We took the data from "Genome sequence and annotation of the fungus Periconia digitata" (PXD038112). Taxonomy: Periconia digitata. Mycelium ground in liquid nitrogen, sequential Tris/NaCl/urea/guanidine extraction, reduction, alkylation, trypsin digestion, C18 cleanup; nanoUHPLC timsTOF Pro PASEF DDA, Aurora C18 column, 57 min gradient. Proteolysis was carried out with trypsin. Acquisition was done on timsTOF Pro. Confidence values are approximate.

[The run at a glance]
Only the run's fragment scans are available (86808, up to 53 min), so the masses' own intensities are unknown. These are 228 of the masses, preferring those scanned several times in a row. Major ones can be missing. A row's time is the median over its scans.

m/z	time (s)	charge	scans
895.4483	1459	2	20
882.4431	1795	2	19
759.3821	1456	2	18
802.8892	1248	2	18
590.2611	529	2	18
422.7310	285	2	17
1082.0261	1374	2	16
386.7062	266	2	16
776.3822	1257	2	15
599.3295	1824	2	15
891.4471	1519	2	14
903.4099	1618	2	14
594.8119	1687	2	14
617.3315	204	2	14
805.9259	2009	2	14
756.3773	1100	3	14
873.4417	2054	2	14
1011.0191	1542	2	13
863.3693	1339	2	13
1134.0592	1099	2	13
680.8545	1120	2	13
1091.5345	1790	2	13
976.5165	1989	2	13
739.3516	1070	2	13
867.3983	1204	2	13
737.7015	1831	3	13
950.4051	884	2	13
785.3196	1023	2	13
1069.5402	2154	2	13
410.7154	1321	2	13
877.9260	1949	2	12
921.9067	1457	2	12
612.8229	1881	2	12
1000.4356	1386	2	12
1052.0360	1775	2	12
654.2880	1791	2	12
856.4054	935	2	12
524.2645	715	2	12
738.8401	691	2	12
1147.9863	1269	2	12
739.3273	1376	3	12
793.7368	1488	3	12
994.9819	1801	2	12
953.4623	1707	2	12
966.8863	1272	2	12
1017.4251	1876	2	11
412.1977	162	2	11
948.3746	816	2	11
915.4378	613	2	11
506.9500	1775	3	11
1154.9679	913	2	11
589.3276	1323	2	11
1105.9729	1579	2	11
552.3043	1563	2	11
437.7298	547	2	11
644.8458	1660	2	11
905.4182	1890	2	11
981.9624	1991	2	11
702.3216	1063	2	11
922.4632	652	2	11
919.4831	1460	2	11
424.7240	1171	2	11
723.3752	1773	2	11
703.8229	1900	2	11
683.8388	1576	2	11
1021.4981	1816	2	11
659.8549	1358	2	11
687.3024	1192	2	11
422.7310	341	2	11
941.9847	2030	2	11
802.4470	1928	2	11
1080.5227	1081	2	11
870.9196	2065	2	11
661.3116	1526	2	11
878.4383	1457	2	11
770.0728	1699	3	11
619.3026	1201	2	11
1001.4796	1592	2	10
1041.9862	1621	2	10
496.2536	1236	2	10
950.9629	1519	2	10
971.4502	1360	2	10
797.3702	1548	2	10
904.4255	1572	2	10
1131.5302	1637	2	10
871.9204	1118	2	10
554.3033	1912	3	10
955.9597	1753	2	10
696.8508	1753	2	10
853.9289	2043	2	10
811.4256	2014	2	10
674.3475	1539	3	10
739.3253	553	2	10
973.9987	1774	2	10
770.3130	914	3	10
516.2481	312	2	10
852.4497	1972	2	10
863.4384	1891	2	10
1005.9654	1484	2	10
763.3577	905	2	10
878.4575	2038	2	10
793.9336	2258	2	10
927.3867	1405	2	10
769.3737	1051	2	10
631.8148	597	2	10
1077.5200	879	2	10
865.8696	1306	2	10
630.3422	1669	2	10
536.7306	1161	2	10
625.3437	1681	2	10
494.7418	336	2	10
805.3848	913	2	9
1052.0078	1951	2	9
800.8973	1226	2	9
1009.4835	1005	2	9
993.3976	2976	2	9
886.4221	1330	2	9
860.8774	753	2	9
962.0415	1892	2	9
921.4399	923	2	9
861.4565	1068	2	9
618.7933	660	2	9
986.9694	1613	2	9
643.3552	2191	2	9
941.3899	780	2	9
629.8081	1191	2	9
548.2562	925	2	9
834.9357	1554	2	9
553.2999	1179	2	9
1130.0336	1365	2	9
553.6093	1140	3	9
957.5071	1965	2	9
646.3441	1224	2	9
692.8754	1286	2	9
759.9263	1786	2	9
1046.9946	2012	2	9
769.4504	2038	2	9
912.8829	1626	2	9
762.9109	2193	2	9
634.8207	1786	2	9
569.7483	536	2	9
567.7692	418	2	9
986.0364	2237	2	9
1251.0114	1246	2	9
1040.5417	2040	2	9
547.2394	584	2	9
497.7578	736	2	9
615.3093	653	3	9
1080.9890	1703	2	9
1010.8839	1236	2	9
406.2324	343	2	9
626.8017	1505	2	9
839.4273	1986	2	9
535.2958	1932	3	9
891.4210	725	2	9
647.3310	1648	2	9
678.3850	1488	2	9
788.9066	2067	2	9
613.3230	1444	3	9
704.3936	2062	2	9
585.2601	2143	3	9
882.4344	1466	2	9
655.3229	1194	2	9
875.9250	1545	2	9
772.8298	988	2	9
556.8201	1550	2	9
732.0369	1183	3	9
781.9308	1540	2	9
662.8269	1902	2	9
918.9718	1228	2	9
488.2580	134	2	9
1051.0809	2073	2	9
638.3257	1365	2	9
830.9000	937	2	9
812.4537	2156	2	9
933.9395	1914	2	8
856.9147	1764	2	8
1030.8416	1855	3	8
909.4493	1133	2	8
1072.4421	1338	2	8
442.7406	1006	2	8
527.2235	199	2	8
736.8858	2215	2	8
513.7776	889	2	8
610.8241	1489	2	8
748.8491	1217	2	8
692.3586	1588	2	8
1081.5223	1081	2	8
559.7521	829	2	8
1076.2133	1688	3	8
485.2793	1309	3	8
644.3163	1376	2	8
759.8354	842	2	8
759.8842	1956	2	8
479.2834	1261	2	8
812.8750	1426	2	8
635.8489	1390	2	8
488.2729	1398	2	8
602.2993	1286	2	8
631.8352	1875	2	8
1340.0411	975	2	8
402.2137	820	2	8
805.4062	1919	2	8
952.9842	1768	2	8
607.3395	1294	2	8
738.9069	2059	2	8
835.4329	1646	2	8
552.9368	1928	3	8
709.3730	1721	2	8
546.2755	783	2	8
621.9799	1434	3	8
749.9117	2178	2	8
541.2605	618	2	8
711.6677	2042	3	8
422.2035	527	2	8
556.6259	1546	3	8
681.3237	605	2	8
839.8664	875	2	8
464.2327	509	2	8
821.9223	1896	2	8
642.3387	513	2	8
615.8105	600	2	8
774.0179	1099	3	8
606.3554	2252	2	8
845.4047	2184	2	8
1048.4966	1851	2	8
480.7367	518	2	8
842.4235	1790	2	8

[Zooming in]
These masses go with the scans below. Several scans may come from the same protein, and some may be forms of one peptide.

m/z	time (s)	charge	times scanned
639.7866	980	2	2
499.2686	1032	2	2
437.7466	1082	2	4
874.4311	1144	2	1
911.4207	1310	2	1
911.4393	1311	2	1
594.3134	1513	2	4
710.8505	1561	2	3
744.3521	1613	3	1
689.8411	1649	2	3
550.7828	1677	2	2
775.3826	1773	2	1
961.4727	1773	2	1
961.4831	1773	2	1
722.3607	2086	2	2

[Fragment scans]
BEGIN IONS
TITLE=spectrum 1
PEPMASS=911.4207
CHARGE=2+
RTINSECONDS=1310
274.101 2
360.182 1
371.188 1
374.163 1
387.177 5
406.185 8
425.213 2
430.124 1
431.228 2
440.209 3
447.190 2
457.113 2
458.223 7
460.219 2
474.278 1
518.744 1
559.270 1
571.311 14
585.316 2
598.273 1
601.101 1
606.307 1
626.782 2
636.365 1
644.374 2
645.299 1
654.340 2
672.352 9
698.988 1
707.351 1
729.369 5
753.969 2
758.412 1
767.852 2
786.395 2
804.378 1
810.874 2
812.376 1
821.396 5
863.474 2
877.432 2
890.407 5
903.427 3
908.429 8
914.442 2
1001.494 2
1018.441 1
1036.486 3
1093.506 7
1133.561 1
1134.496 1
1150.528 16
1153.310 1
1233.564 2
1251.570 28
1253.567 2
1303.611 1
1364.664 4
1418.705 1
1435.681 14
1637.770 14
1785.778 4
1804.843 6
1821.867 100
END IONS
Top candidate: AISDAITGGQSNTSIGDSK
ID confidence: 90%
Ions assigned: [(1821.87, "precursor"), (1251.57, "y13"), (1150.53, "y12"), (1435.68, "y15"), (571.31, "b6"), (1637.77, "y17"), (672.35, "b7"), (908.43, "y9"), (1093.51, "y11"), (458.22, "b5"), (821.40, "y8"), (729.37, "b8"), (890.41, "y9-H2O"), (1364.66, "y14"), (1036.49, "y10"), (440.21, "b5-H2O"), (786.40, "b9"), (654.34, "b7-H2O"), (274.10, "internal SDA"), (1233.56, "y13-H2O"), (810.87, "y17-NH3^2+"), (914.44, "b10"), (1001.49, "b11"), (606.31, "y6"), (518.74, "y10^2+"), (804.38, "y8-NH3"), (707.35, "y7"), (1303.61, "b14")]

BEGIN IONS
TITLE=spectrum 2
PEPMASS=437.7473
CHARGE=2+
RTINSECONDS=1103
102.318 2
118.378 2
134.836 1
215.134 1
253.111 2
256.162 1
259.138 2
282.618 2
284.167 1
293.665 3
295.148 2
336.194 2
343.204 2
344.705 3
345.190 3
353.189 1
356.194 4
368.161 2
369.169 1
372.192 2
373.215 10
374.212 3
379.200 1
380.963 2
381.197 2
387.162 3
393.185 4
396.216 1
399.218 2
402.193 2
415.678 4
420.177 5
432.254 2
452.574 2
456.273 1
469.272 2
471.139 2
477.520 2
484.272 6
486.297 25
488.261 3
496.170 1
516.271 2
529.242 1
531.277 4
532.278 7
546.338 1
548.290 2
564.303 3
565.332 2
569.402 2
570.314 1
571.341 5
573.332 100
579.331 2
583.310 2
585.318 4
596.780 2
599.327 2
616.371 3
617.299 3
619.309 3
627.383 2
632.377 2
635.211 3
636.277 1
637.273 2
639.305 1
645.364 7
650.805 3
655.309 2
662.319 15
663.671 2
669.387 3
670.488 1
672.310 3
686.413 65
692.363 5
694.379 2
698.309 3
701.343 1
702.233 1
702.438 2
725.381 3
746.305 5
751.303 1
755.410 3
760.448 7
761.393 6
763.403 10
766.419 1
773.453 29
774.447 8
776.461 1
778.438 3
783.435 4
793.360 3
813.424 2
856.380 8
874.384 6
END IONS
Top candidate: TSLSLPTR
ID confidence: 90%
Ions assigned: [(573.33, "y5"), (686.41, "y6"), (773.45, "y7"), (486.30, "y4"), (373.22, "y3"), (484.27, "b5-H2O"), (571.34, "a6"), (356.19, "y3-NH3"), (669.39, "y6-NH3"), (399.22, "internal SLPT"), (599.33, "b6"), (259.14, "y2-NH3"), (469.27, "y4-NH3")]

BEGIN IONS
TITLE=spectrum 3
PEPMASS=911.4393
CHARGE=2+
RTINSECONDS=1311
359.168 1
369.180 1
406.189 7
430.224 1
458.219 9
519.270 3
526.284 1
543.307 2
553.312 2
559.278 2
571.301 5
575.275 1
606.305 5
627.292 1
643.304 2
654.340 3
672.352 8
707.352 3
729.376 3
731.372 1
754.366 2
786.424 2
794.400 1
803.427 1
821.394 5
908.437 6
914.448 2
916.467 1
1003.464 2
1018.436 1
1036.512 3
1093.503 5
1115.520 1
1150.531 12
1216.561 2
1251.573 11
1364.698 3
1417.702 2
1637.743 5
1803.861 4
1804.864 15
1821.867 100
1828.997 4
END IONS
Same precursor as scan 1 and at about the same time. The peaks in common include scan 1's y6, y7, y8, y9, y11, y12, y13 and y17.
Top candidate: AISDAITGGQSNTSIGDSK
ID confidence: 99%
Ions assigned: [(1821.87, "precursor"), (1150.53, "y12"), (1251.57, "y13"), (458.22, "b5"), (672.35, "b7"), (406.19, "y4"), (908.44, "y9"), (1637.74, "y17"), (571.30, "b6"), (606.31, "y6"), (821.39, "y8"), (1093.50, "y11"), (519.27, "y5"), (729.38, "b8"), (654.34, "b7-H2O"), (707.35, "y7"), (1417.70, "y15-H2O"), (1216.56, "b13"), (914.45, "b10"), (543.31, "a6"), (1115.52, "b12"), (430.22, "a5"), (369.18, "b4-H2O")]

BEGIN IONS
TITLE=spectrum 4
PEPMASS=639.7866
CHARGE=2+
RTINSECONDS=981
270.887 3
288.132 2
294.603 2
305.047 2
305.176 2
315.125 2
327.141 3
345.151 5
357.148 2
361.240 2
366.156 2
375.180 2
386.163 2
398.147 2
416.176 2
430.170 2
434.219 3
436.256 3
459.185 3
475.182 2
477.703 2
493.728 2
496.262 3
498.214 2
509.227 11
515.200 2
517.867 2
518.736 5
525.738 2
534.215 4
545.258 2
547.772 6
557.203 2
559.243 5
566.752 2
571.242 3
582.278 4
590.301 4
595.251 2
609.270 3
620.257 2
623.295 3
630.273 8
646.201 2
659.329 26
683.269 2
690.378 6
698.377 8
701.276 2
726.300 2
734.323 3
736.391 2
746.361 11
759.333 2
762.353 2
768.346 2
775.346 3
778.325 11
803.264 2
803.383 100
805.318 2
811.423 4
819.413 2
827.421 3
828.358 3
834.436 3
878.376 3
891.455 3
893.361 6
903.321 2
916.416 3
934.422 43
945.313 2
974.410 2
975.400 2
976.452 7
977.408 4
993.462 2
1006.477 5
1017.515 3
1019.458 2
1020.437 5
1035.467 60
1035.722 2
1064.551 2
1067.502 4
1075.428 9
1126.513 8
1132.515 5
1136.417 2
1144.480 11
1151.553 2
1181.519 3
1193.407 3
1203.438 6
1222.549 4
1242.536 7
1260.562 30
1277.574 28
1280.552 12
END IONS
Top candidate: GWTMGSPQEASK
ID confidence: 99%
Ions assigned: [(803.38, "y8"), (1035.47, "y10"), (934.42, "y9"), (659.33, "y6"), (746.36, "y7"), (509.23, "y10-H2O^2+"), (345.15, "b3"), (434.22, "y4"), (916.42, "y9-H2O"), (327.14, "b3-H2O"), (288.13, "internal WT"), (515.20, "b5-H2O"), (545.26, "y5-NH3"), (416.18, "internal QEAS"), (305.18, "y3")]

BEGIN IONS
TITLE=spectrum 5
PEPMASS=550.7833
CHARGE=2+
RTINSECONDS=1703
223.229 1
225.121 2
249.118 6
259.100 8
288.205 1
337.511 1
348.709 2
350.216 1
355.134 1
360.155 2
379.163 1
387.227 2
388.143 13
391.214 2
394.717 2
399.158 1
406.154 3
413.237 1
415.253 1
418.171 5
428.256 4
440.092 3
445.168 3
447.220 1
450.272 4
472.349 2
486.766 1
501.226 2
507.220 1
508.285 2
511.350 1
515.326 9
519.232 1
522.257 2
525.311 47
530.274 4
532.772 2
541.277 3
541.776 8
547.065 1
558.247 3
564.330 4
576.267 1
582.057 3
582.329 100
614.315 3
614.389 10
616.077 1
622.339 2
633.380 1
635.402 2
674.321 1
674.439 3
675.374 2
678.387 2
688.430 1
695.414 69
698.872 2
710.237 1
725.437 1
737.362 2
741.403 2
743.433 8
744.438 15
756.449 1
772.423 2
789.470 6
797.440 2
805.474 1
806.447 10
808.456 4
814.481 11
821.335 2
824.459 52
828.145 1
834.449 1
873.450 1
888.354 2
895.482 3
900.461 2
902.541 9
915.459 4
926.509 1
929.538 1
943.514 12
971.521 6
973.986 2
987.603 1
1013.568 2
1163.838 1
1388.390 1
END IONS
Top candidate: EFELGPVGPR
ID confidence: 99%
Ions assigned: [(582.33, "y6"), (695.41, "y7"), (824.46, "y8"), (525.31, "y5"), (388.14, "b3-H2O"), (806.45, "y8-H2O"), (541.78, "precursor-H2O^2+"), (971.52, "y9"), (249.12, "a2"), (428.26, "y4"), (406.15, "b3"), (558.25, "b5-H2O"), (508.29, "y5-NH3"), (678.39, "y7-NH3"), (501.23, "b4-H2O"), (447.22, "internal FELG"), (576.27, "b5"), (519.23, "b4")]

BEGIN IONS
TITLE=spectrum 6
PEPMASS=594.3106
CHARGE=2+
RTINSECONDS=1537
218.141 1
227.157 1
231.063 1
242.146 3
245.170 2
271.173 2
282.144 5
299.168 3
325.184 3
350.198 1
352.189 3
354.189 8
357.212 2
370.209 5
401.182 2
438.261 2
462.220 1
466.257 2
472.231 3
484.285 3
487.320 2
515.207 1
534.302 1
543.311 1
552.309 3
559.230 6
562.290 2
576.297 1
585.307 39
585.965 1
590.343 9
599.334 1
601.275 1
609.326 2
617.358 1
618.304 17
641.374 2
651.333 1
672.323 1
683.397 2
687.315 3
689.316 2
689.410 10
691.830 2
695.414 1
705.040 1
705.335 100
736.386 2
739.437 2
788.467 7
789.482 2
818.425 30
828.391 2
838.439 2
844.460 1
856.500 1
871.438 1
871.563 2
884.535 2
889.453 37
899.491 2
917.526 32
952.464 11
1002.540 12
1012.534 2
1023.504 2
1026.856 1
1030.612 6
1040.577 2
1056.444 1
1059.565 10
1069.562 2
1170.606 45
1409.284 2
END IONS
Top candidate: QGLAISGLDDAK
ID confidence: 99%
Ions assigned: [(705.34, "y7"), (585.31, "precursor-H2O^2+"), (889.45, "y9"), (818.43, "y8"), (618.30, "y6"), (1002.54, "y10"), (952.46, "b10-H2O"), (1059.57, "y11"), (282.14, "b3-NH3"), (370.21, "b4"), (552.31, "b6-H2O"), (299.17, "b3"), (687.32, "y7-H2O"), (242.15, "internal GLA"), (352.19, "b4-H2O"), (466.26, "b5-NH3"), (609.33, "b7-H2O"), (1023.50, "b11-H2O"), (271.17, "a3"), (838.44, "b9-NH3"), (871.44, "y9-H2O"), (601.28, "y6-NH3")]

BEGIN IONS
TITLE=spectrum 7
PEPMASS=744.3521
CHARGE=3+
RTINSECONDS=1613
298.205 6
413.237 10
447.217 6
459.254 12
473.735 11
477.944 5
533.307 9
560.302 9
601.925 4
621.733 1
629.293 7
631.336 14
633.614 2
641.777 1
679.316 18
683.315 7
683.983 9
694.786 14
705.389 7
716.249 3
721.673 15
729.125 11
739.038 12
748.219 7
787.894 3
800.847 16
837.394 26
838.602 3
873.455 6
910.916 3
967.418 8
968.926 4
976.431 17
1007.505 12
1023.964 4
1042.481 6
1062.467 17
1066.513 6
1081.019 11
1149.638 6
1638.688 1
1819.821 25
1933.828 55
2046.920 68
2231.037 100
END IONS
Top candidate: ALLDFAENGEPEGDASRPQSK
ID confidence: 90%
Ions assigned: [(2231.04, "precursor"), (2046.92, "y19"), (1933.83, "y18"), (679.32, "y13^2+"), (800.85, "y15^2+"), (631.34, "b6"), (459.25, "y4"), (413.24, "b4"), (560.30, "b5"), (967.42, "y18^2+"), (1042.48, "b10-H2O"), (298.21, "b3"), (447.22, "internal LDFA"), (1023.96, "y19^2+")]

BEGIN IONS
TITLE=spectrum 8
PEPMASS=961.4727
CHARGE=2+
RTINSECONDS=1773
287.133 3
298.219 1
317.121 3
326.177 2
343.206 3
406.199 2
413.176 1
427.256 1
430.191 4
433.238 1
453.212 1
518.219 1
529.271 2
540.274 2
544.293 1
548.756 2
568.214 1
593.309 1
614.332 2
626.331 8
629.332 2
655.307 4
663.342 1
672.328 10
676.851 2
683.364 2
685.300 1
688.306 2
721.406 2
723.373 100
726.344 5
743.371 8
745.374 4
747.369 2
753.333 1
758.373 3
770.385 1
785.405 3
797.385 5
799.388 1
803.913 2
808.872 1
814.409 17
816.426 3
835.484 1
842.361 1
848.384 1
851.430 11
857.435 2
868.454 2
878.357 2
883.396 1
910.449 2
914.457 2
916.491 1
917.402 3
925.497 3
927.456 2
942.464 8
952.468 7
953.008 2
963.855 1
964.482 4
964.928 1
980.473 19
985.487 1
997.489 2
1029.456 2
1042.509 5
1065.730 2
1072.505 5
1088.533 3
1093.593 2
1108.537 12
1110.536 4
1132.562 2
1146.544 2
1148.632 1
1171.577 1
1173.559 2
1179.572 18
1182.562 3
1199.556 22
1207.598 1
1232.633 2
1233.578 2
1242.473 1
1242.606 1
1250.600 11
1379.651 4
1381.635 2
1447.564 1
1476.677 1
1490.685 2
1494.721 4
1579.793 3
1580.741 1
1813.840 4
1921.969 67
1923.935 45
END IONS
Top candidate: NMALLEAAQEQPPADPAR
ID confidence: 99%
Ions assigned: [(723.37, "y7"), (1199.56, "b11"), (980.47, "y9"), (1179.57, "y11"), (814.41, "b8"), (1108.54, "y10"), (851.43, "y8"), (1250.60, "y12"), (672.33, "b6"), (942.46, "b9"), (626.33, "y6"), (743.37, "b7"), (952.47, "precursor-H2O^2+"), (726.34, "b7-NH3"), (797.39, "b8-NH3"), (1379.65, "y13"), (655.31, "b6-NH3"), (317.12, "b3"), (343.21, "y3"), (1233.58, "y12-NH3"), (326.18, "y3-NH3"), (529.27, "y5"), (1171.58, "a11"), (413.18, "b4-NH3")]

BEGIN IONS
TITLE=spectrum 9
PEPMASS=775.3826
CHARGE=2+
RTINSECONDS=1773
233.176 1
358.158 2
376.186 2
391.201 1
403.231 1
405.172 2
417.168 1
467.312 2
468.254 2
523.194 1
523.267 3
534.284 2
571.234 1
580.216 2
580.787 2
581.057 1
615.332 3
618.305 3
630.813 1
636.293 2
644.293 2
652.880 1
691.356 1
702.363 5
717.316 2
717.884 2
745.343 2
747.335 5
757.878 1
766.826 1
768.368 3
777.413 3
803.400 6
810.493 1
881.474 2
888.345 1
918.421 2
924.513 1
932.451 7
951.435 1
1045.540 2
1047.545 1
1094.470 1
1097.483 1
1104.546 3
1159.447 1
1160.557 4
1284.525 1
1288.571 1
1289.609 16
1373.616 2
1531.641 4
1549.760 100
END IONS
Top candidate: FIEDLETSFHGVR
ID confidence: 99%
Ions assigned: [(1549.76, "precursor"), (1289.61, "y11"), (932.45, "y8"), (803.40, "y7"), (702.36, "y6"), (1160.56, "y10"), (618.31, "b5"), (523.27, "y9^2+"), (615.33, "y5"), (580.79, "y10^2+"), (636.29, "y11-H2O^2+"), (1045.54, "y9"), (358.16, "internal IED")]

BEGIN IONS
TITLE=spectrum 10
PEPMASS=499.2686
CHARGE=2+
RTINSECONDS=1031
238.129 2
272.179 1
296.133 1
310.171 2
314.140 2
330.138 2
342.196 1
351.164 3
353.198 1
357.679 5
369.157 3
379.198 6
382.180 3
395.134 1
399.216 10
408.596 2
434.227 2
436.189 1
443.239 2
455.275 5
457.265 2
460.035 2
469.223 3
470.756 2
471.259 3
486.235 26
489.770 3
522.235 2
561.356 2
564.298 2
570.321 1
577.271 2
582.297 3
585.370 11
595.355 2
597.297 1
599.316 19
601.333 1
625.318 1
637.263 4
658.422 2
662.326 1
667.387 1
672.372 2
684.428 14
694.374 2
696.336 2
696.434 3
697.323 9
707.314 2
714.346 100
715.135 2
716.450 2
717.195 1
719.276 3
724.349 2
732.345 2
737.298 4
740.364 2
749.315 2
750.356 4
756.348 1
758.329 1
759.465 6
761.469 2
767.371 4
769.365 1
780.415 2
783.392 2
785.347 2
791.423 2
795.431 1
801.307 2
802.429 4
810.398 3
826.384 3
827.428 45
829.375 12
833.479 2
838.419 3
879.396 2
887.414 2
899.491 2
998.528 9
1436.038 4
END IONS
Top candidate: GLIDISSHR
ID confidence: 99%
Ions assigned: [(714.35, "y6"), (827.43, "y7"), (486.24, "y4"), (599.32, "y5"), (399.22, "b4"), (697.32, "y6-NH3"), (357.68, "y6^2+"), (810.40, "y7-NH3"), (382.18, "y3-NH3"), (582.30, "y5-NH3"), (696.34, "y6-H2O"), (470.76, "y8^2+"), (342.20, "internal LID")]

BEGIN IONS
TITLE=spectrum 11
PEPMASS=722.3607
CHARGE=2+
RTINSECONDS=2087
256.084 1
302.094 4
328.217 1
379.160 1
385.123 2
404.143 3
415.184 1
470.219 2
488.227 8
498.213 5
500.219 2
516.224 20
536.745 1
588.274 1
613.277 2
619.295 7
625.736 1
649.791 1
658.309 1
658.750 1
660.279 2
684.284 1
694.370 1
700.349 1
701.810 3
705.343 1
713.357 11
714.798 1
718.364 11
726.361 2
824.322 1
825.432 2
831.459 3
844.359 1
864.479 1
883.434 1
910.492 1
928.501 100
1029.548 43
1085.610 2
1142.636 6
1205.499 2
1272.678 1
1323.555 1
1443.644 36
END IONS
Top candidate: N[Deamidated]GEITPIVTDLDR
ID confidence: 95%
Ions assigned: [(928.50, "y8"), (1029.55, "y9"), (516.22, "b5"), (713.36, "precursor-H2O^2+"), (718.36, "y6"), (488.23, "a5"), (619.30, "y5"), (1142.64, "y10"), (498.21, "b5-H2O"), (302.09, "b3"), (831.46, "y7"), (726.36, "b7"), (613.28, "b6"), (825.43, "b8"), (415.18, "b4"), (910.49, "y8-H2O"), (700.35, "y6-H2O")]

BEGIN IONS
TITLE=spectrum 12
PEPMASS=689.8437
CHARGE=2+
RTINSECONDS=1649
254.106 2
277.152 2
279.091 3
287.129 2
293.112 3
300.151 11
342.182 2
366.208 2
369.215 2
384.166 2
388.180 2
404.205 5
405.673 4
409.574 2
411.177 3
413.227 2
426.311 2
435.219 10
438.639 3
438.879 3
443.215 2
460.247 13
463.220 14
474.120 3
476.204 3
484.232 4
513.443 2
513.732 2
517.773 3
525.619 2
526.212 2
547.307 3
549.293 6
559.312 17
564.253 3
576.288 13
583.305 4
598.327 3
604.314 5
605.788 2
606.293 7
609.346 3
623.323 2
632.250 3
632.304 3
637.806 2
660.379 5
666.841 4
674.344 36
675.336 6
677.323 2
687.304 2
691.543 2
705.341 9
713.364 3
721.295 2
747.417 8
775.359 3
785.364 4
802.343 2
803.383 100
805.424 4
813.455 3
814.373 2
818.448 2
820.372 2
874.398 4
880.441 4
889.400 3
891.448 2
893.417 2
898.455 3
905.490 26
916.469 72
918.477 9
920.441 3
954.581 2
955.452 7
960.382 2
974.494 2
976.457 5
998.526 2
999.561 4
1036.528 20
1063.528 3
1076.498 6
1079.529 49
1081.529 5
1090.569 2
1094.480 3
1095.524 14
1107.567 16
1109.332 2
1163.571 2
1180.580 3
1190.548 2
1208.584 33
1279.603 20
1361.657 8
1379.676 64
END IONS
Top candidate: VAEYLEDVGVER
ID confidence: 99%
Ions assigned: [(803.38, "y7"), (916.47, "y8"), (1079.53, "y9"), (674.34, "y6"), (1208.58, "y10"), (1279.60, "y11"), (559.31, "y5"), (463.22, "b4"), (576.29, "b5"), (460.25, "y4"), (300.15, "b3"), (435.22, "a4"), (705.34, "b6"), (976.46, "b9"), (785.36, "y7-H2O"), (293.11, "internal EY"), (898.46, "y8-H2O"), (277.15, "internal YL"), (443.22, "y4-NH3"), (820.37, "b7"), (802.34, "b7-H2O"), (1190.55, "y10-H2O"), (287.13, "y2-NH3")]

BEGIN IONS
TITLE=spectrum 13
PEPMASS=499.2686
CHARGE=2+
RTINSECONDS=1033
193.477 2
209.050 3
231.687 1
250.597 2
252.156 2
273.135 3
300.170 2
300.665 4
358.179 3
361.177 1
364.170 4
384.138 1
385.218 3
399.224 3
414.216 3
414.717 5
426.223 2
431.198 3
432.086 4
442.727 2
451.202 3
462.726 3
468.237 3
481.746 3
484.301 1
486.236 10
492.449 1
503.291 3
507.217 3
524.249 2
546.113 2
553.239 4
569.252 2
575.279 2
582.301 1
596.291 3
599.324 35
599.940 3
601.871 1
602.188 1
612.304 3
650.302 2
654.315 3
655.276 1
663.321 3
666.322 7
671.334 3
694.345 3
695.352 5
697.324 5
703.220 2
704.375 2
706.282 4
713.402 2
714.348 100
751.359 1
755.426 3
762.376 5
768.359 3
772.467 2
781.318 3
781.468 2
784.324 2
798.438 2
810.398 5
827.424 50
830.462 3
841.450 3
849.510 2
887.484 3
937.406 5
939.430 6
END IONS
Same precursor as scan 10 and at about the same time. Shared peaks include scan 10's b4, y4, y5, y6 and y7.
Top candidate: GLIDISSHR
ID confidence: 90%
Ions assigned: [(714.35, "y6"), (827.42, "y7"), (599.32, "y5"), (486.24, "y4"), (810.40, "y7-NH3"), (697.32, "y6-NH3"), (414.22, "y7^2+"), (399.22, "b4"), (468.24, "y4-H2O"), (300.17, "y5^2+"), (582.30, "y5-NH3")]

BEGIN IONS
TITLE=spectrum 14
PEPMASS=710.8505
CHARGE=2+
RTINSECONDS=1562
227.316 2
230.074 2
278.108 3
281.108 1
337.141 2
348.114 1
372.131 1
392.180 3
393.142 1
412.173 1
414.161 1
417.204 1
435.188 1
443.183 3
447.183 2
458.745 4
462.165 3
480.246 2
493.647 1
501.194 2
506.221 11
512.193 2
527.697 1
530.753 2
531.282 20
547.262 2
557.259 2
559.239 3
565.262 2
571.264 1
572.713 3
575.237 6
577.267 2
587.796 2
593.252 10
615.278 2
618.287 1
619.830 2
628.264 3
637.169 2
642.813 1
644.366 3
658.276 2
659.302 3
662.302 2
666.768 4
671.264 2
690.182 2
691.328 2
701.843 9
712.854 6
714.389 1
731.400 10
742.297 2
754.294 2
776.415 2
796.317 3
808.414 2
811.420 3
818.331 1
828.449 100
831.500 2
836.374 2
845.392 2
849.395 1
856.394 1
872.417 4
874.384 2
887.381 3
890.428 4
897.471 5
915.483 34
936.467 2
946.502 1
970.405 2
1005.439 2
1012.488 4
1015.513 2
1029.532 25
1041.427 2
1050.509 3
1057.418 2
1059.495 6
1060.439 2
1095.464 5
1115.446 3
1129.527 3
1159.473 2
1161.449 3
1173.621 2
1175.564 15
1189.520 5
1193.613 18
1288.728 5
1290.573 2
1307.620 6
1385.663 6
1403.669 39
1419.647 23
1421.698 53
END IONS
Top candidate: LDYNSPSIDAVAR
ID confidence: 99%
Ions assigned: [(828.45, "y8"), (915.48, "y9"), (1029.53, "y10"), (531.28, "y5"), (1175.56, "b11"), (506.22, "b4"), (593.25, "b5"), (731.40, "y7"), (701.84, "precursor-H2O^2+"), (575.24, "b5-H2O"), (1307.62, "y12"), (897.47, "y9-H2O"), (890.43, "b8"), (872.42, "b8-H2O"), (1012.49, "y10-NH3"), (811.42, "y8-NH3"), (392.18, "b3"), (644.37, "y6"), (587.80, "y11-H2O^2+"), (1005.44, "b9"), (565.26, "a5"), (1290.57, "y12-NH3")]

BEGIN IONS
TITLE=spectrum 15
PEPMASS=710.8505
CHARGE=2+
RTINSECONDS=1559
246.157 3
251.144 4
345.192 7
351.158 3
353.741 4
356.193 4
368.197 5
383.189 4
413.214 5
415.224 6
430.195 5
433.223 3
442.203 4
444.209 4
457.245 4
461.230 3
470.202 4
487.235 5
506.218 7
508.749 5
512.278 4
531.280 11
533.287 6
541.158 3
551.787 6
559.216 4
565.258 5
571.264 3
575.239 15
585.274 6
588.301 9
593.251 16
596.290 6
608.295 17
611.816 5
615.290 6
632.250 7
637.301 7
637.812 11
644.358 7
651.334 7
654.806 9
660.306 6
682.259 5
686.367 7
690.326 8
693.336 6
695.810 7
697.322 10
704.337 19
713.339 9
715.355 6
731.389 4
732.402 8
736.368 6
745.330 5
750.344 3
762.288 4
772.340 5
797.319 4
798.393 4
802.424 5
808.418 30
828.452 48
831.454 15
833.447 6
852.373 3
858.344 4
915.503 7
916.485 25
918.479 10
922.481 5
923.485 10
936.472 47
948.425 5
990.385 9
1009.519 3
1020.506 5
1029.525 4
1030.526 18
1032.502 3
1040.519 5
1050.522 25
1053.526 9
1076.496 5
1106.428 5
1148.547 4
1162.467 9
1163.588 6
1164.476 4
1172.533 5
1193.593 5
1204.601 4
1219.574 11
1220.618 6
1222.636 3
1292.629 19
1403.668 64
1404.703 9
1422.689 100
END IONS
Same precursor as scan 14 and at about the same time. Shared peaks include scan 14's b4, b5, y5, y6, y7, y8, y9 and y10.
Top candidate: LDYNSPSIDAVAR
ID confidence: 90%
Ions assigned: [(828.45, "y8"), (593.25, "b5"), (575.24, "b5-H2O"), (531.28, "y5"), (915.50, "y9"), (506.22, "b4"), (644.36, "y6"), (565.26, "a5"), (1076.50, "b10"), (1029.53, "y10"), (731.39, "y7"), (246.16, "y2")]

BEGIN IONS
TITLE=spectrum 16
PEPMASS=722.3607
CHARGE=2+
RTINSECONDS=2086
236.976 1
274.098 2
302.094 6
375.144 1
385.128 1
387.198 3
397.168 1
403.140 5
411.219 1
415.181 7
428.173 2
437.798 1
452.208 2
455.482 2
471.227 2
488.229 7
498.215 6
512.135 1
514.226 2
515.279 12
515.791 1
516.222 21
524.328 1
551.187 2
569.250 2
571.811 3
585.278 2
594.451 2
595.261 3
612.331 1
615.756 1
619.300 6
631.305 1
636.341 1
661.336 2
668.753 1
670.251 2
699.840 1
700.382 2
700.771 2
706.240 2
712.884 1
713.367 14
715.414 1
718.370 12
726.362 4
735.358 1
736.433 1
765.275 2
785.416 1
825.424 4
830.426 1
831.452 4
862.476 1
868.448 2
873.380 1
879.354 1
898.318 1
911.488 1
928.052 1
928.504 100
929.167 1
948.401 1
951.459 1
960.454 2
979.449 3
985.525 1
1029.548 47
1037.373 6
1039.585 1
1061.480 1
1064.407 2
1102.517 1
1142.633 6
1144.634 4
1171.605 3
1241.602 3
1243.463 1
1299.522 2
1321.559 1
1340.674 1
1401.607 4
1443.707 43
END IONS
Same precursor as scan 11 and at about the same time. The peaks in common include that scan's b7, b8, y5, y6, y7, y8, y9 and y10.
Top candidate: N[Deamidated]GEITPIVTDLDR
ID confidence: 98%
Ions assigned: [(928.50, "y8"), (1029.55, "y9"), (516.22, "b5"), (515.28, "y9^2+"), (718.37, "y6"), (488.23, "a5"), (415.18, "b4"), (1142.63, "y10"), (302.09, "b3"), (619.30, "y5"), (498.22, "b5-H2O"), (825.42, "b8"), (726.36, "b7"), (831.45, "y7"), (274.10, "a3"), (636.34, "y11^2+"), (397.17, "b4-H2O")]

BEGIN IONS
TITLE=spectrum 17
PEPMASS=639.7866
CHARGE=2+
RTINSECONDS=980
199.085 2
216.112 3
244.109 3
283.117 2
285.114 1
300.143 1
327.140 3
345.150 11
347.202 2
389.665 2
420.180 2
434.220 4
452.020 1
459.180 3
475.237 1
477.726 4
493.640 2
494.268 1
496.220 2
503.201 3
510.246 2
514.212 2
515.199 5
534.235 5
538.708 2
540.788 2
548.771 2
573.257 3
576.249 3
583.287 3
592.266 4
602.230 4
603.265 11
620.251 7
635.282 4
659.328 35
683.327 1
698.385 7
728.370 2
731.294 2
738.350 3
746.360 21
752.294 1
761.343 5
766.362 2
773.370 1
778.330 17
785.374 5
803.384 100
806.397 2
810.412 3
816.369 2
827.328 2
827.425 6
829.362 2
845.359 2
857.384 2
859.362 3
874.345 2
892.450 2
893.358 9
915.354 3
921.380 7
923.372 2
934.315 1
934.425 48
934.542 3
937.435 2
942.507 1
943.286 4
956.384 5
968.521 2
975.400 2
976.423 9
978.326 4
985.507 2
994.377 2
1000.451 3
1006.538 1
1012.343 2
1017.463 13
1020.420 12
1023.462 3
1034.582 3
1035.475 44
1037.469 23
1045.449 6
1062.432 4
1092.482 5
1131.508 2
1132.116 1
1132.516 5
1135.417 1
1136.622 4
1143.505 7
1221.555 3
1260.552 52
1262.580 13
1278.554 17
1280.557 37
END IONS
The same precursor as scan 4 and at about the same time. Shared peaks include scan 4's b3, y4, y6, y7, y8, y9 and y10.
Top candidate: GWTMGSPQEASK
ID confidence: 99%
Ions assigned: [(803.38, "y8"), (934.43, "y9"), (1035.48, "y10"), (659.33, "y6"), (746.36, "y7"), (1017.46, "y10-H2O"), (345.15, "b3"), (620.25, "b6"), (1045.45, "b10"), (956.38, "b9-H2O"), (785.37, "y8-H2O"), (515.20, "b5-H2O"), (602.23, "b6-H2O"), (434.22, "y4"), (216.11, "a2"), (1221.56, "y11"), (244.11, "b2"), (327.14, "b3-H2O"), (728.37, "y7-H2O"), (845.36, "b8")]

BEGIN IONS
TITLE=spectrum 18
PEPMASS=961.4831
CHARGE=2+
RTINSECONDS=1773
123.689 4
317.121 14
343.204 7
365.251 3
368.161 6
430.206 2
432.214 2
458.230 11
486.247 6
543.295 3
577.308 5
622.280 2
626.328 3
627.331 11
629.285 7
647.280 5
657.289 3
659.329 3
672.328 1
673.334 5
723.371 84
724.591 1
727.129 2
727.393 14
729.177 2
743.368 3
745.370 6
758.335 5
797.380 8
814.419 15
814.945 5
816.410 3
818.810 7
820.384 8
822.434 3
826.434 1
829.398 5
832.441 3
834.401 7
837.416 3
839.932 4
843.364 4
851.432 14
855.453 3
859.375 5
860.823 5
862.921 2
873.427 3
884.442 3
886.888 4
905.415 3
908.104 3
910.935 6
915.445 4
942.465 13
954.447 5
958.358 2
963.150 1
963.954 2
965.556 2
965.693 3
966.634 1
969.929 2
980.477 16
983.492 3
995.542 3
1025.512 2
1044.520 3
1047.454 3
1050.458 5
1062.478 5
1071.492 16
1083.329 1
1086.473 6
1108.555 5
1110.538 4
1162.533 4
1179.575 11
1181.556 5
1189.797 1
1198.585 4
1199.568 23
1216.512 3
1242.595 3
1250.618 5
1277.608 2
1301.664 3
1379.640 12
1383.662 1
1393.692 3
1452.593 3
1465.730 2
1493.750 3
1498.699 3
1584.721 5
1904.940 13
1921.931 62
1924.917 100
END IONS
Same precursor as scan 8 and at about the same time. The peaks in common include scan 8's y6, y7, y8, y9, y10, y11, y12 and y13.
Top candidate: NMALLEAAQEQPPADPAR
ID confidence: 90%
Ions assigned: [(723.37, "y7"), (1921.93, "precursor"), (1199.57, "b11"), (980.48, "y9"), (814.42, "b8"), (851.43, "y8"), (942.47, "b9"), (1379.64, "y13"), (458.23, "y4"), (1179.58, "y11"), (797.38, "b8-NH3"), (343.20, "y3"), (834.40, "y8-NH3"), (1108.56, "y10"), (1181.56, "b11-H2O"), (1250.62, "y12"), (1162.53, "y11-NH3"), (543.30, "b5"), (1393.69, "b13"), (743.37, "b7"), (626.33, "y6"), (430.21, "b4"), (672.33, "b6")]

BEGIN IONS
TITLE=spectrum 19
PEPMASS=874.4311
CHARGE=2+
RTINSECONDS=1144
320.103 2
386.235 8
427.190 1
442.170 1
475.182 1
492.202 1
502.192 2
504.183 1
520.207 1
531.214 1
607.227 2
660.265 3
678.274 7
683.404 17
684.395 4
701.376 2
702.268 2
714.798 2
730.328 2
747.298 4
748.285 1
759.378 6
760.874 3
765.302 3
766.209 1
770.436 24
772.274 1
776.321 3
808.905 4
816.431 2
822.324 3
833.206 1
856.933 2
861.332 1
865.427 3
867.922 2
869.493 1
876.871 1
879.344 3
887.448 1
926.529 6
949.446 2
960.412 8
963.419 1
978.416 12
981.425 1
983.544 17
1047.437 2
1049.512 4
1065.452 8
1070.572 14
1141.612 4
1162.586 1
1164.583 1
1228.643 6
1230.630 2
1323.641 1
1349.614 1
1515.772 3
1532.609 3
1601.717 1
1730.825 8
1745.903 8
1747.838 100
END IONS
Top candidate: MTSAESASGGVSPLSPAAK
ID confidence: 99%
Ions assigned: [(1747.84, "precursor"), (770.44, "y8"), (983.54, "y11"), (683.40, "y7"), (1070.57, "y12"), (978.42, "b11"), (386.24, "y4"), (960.41, "b11-H2O"), (1065.45, "b12"), (678.27, "b7"), (1228.64, "y14"), (926.53, "y10"), (1141.61, "y13"), (808.91, "y18^2+"), (747.30, "b8-H2O"), (765.30, "b8"), (865.43, "precursor-H2O^2+"), (1515.77, "y17"), (660.27, "b7-H2O"), (879.34, "b10"), (822.32, "b9"), (1047.44, "b12-H2O"), (607.23, "b6"), (502.19, "b5-H2O"), (869.49, "y9"), (520.21, "b5"), (861.33, "b10-H2O"), (1601.72, "b18")]

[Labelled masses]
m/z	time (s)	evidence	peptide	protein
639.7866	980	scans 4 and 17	GWTMGSPQEASK	Uncharacterized protein (A0A9W4U549)
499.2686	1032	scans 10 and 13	GLIDISSHR	Uncharacterized protein (A0A9W4U549)
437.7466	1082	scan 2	TSLSLPTR	Uncharacterized protein (A0A9W4U549)
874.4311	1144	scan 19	MTSAESASGGVSPLSPAAK	Uncharacterized protein (A0A9W4U549)
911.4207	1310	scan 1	AISDAITGGQSNTSIGDSK	Uncharacterized protein (A0A9W4U549)
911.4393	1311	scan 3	AISDAITGGQSNTSIGDSK	Uncharacterized protein (A0A9W4U549)
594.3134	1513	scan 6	QGLAISGLDDAK	Uncharacterized protein (A0A9W4U549)
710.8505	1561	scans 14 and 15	LDYNSPSIDAVAR	Uncharacterized protein (A0A9W4U549)
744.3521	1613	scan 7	ALLDFAENGEPEGDASRPQSK	Uncharacterized protein (A0A9W4U549)
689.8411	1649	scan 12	VAEYLEDVGVER	Uncharacterized protein (A0A9W4U549)
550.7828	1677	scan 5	EFELGPVGPR	Uncharacterized protein (A0A9W4U549)
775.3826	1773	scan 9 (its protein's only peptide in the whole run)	FIEDLETSFHGVR	Pleckstrin homology domain-containing protein (A0A9W4UF65) (rests on one peptide)
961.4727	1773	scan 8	NMALLEAAQEQPPADPAR	Uncharacterized protein (A0A9W4U549)
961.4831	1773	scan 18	NMALLEAAQEQPPADPAR	Uncharacterized protein (A0A9W4U549)
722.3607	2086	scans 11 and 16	N[Deamidated]GEITPIVTDLDR	Uncharacterized protein (A0A9W4U549)

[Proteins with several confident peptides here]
- Scans 1, 2, 3, 4, 5, 6, 7, 8, 10, 11, 12, 13, 14, 15, 16, 17, 18 and 19: 12 peptides of Uncharacterized protein (PDIGIT_LOCUS1575, A0A9W4U549). These scans cover residues 153-160, 252-263, 291-300, 323-340, 456-467, 489-501, 550-568, 603-615, 655-673, 788-796 and 961-993 of its 1006 residues.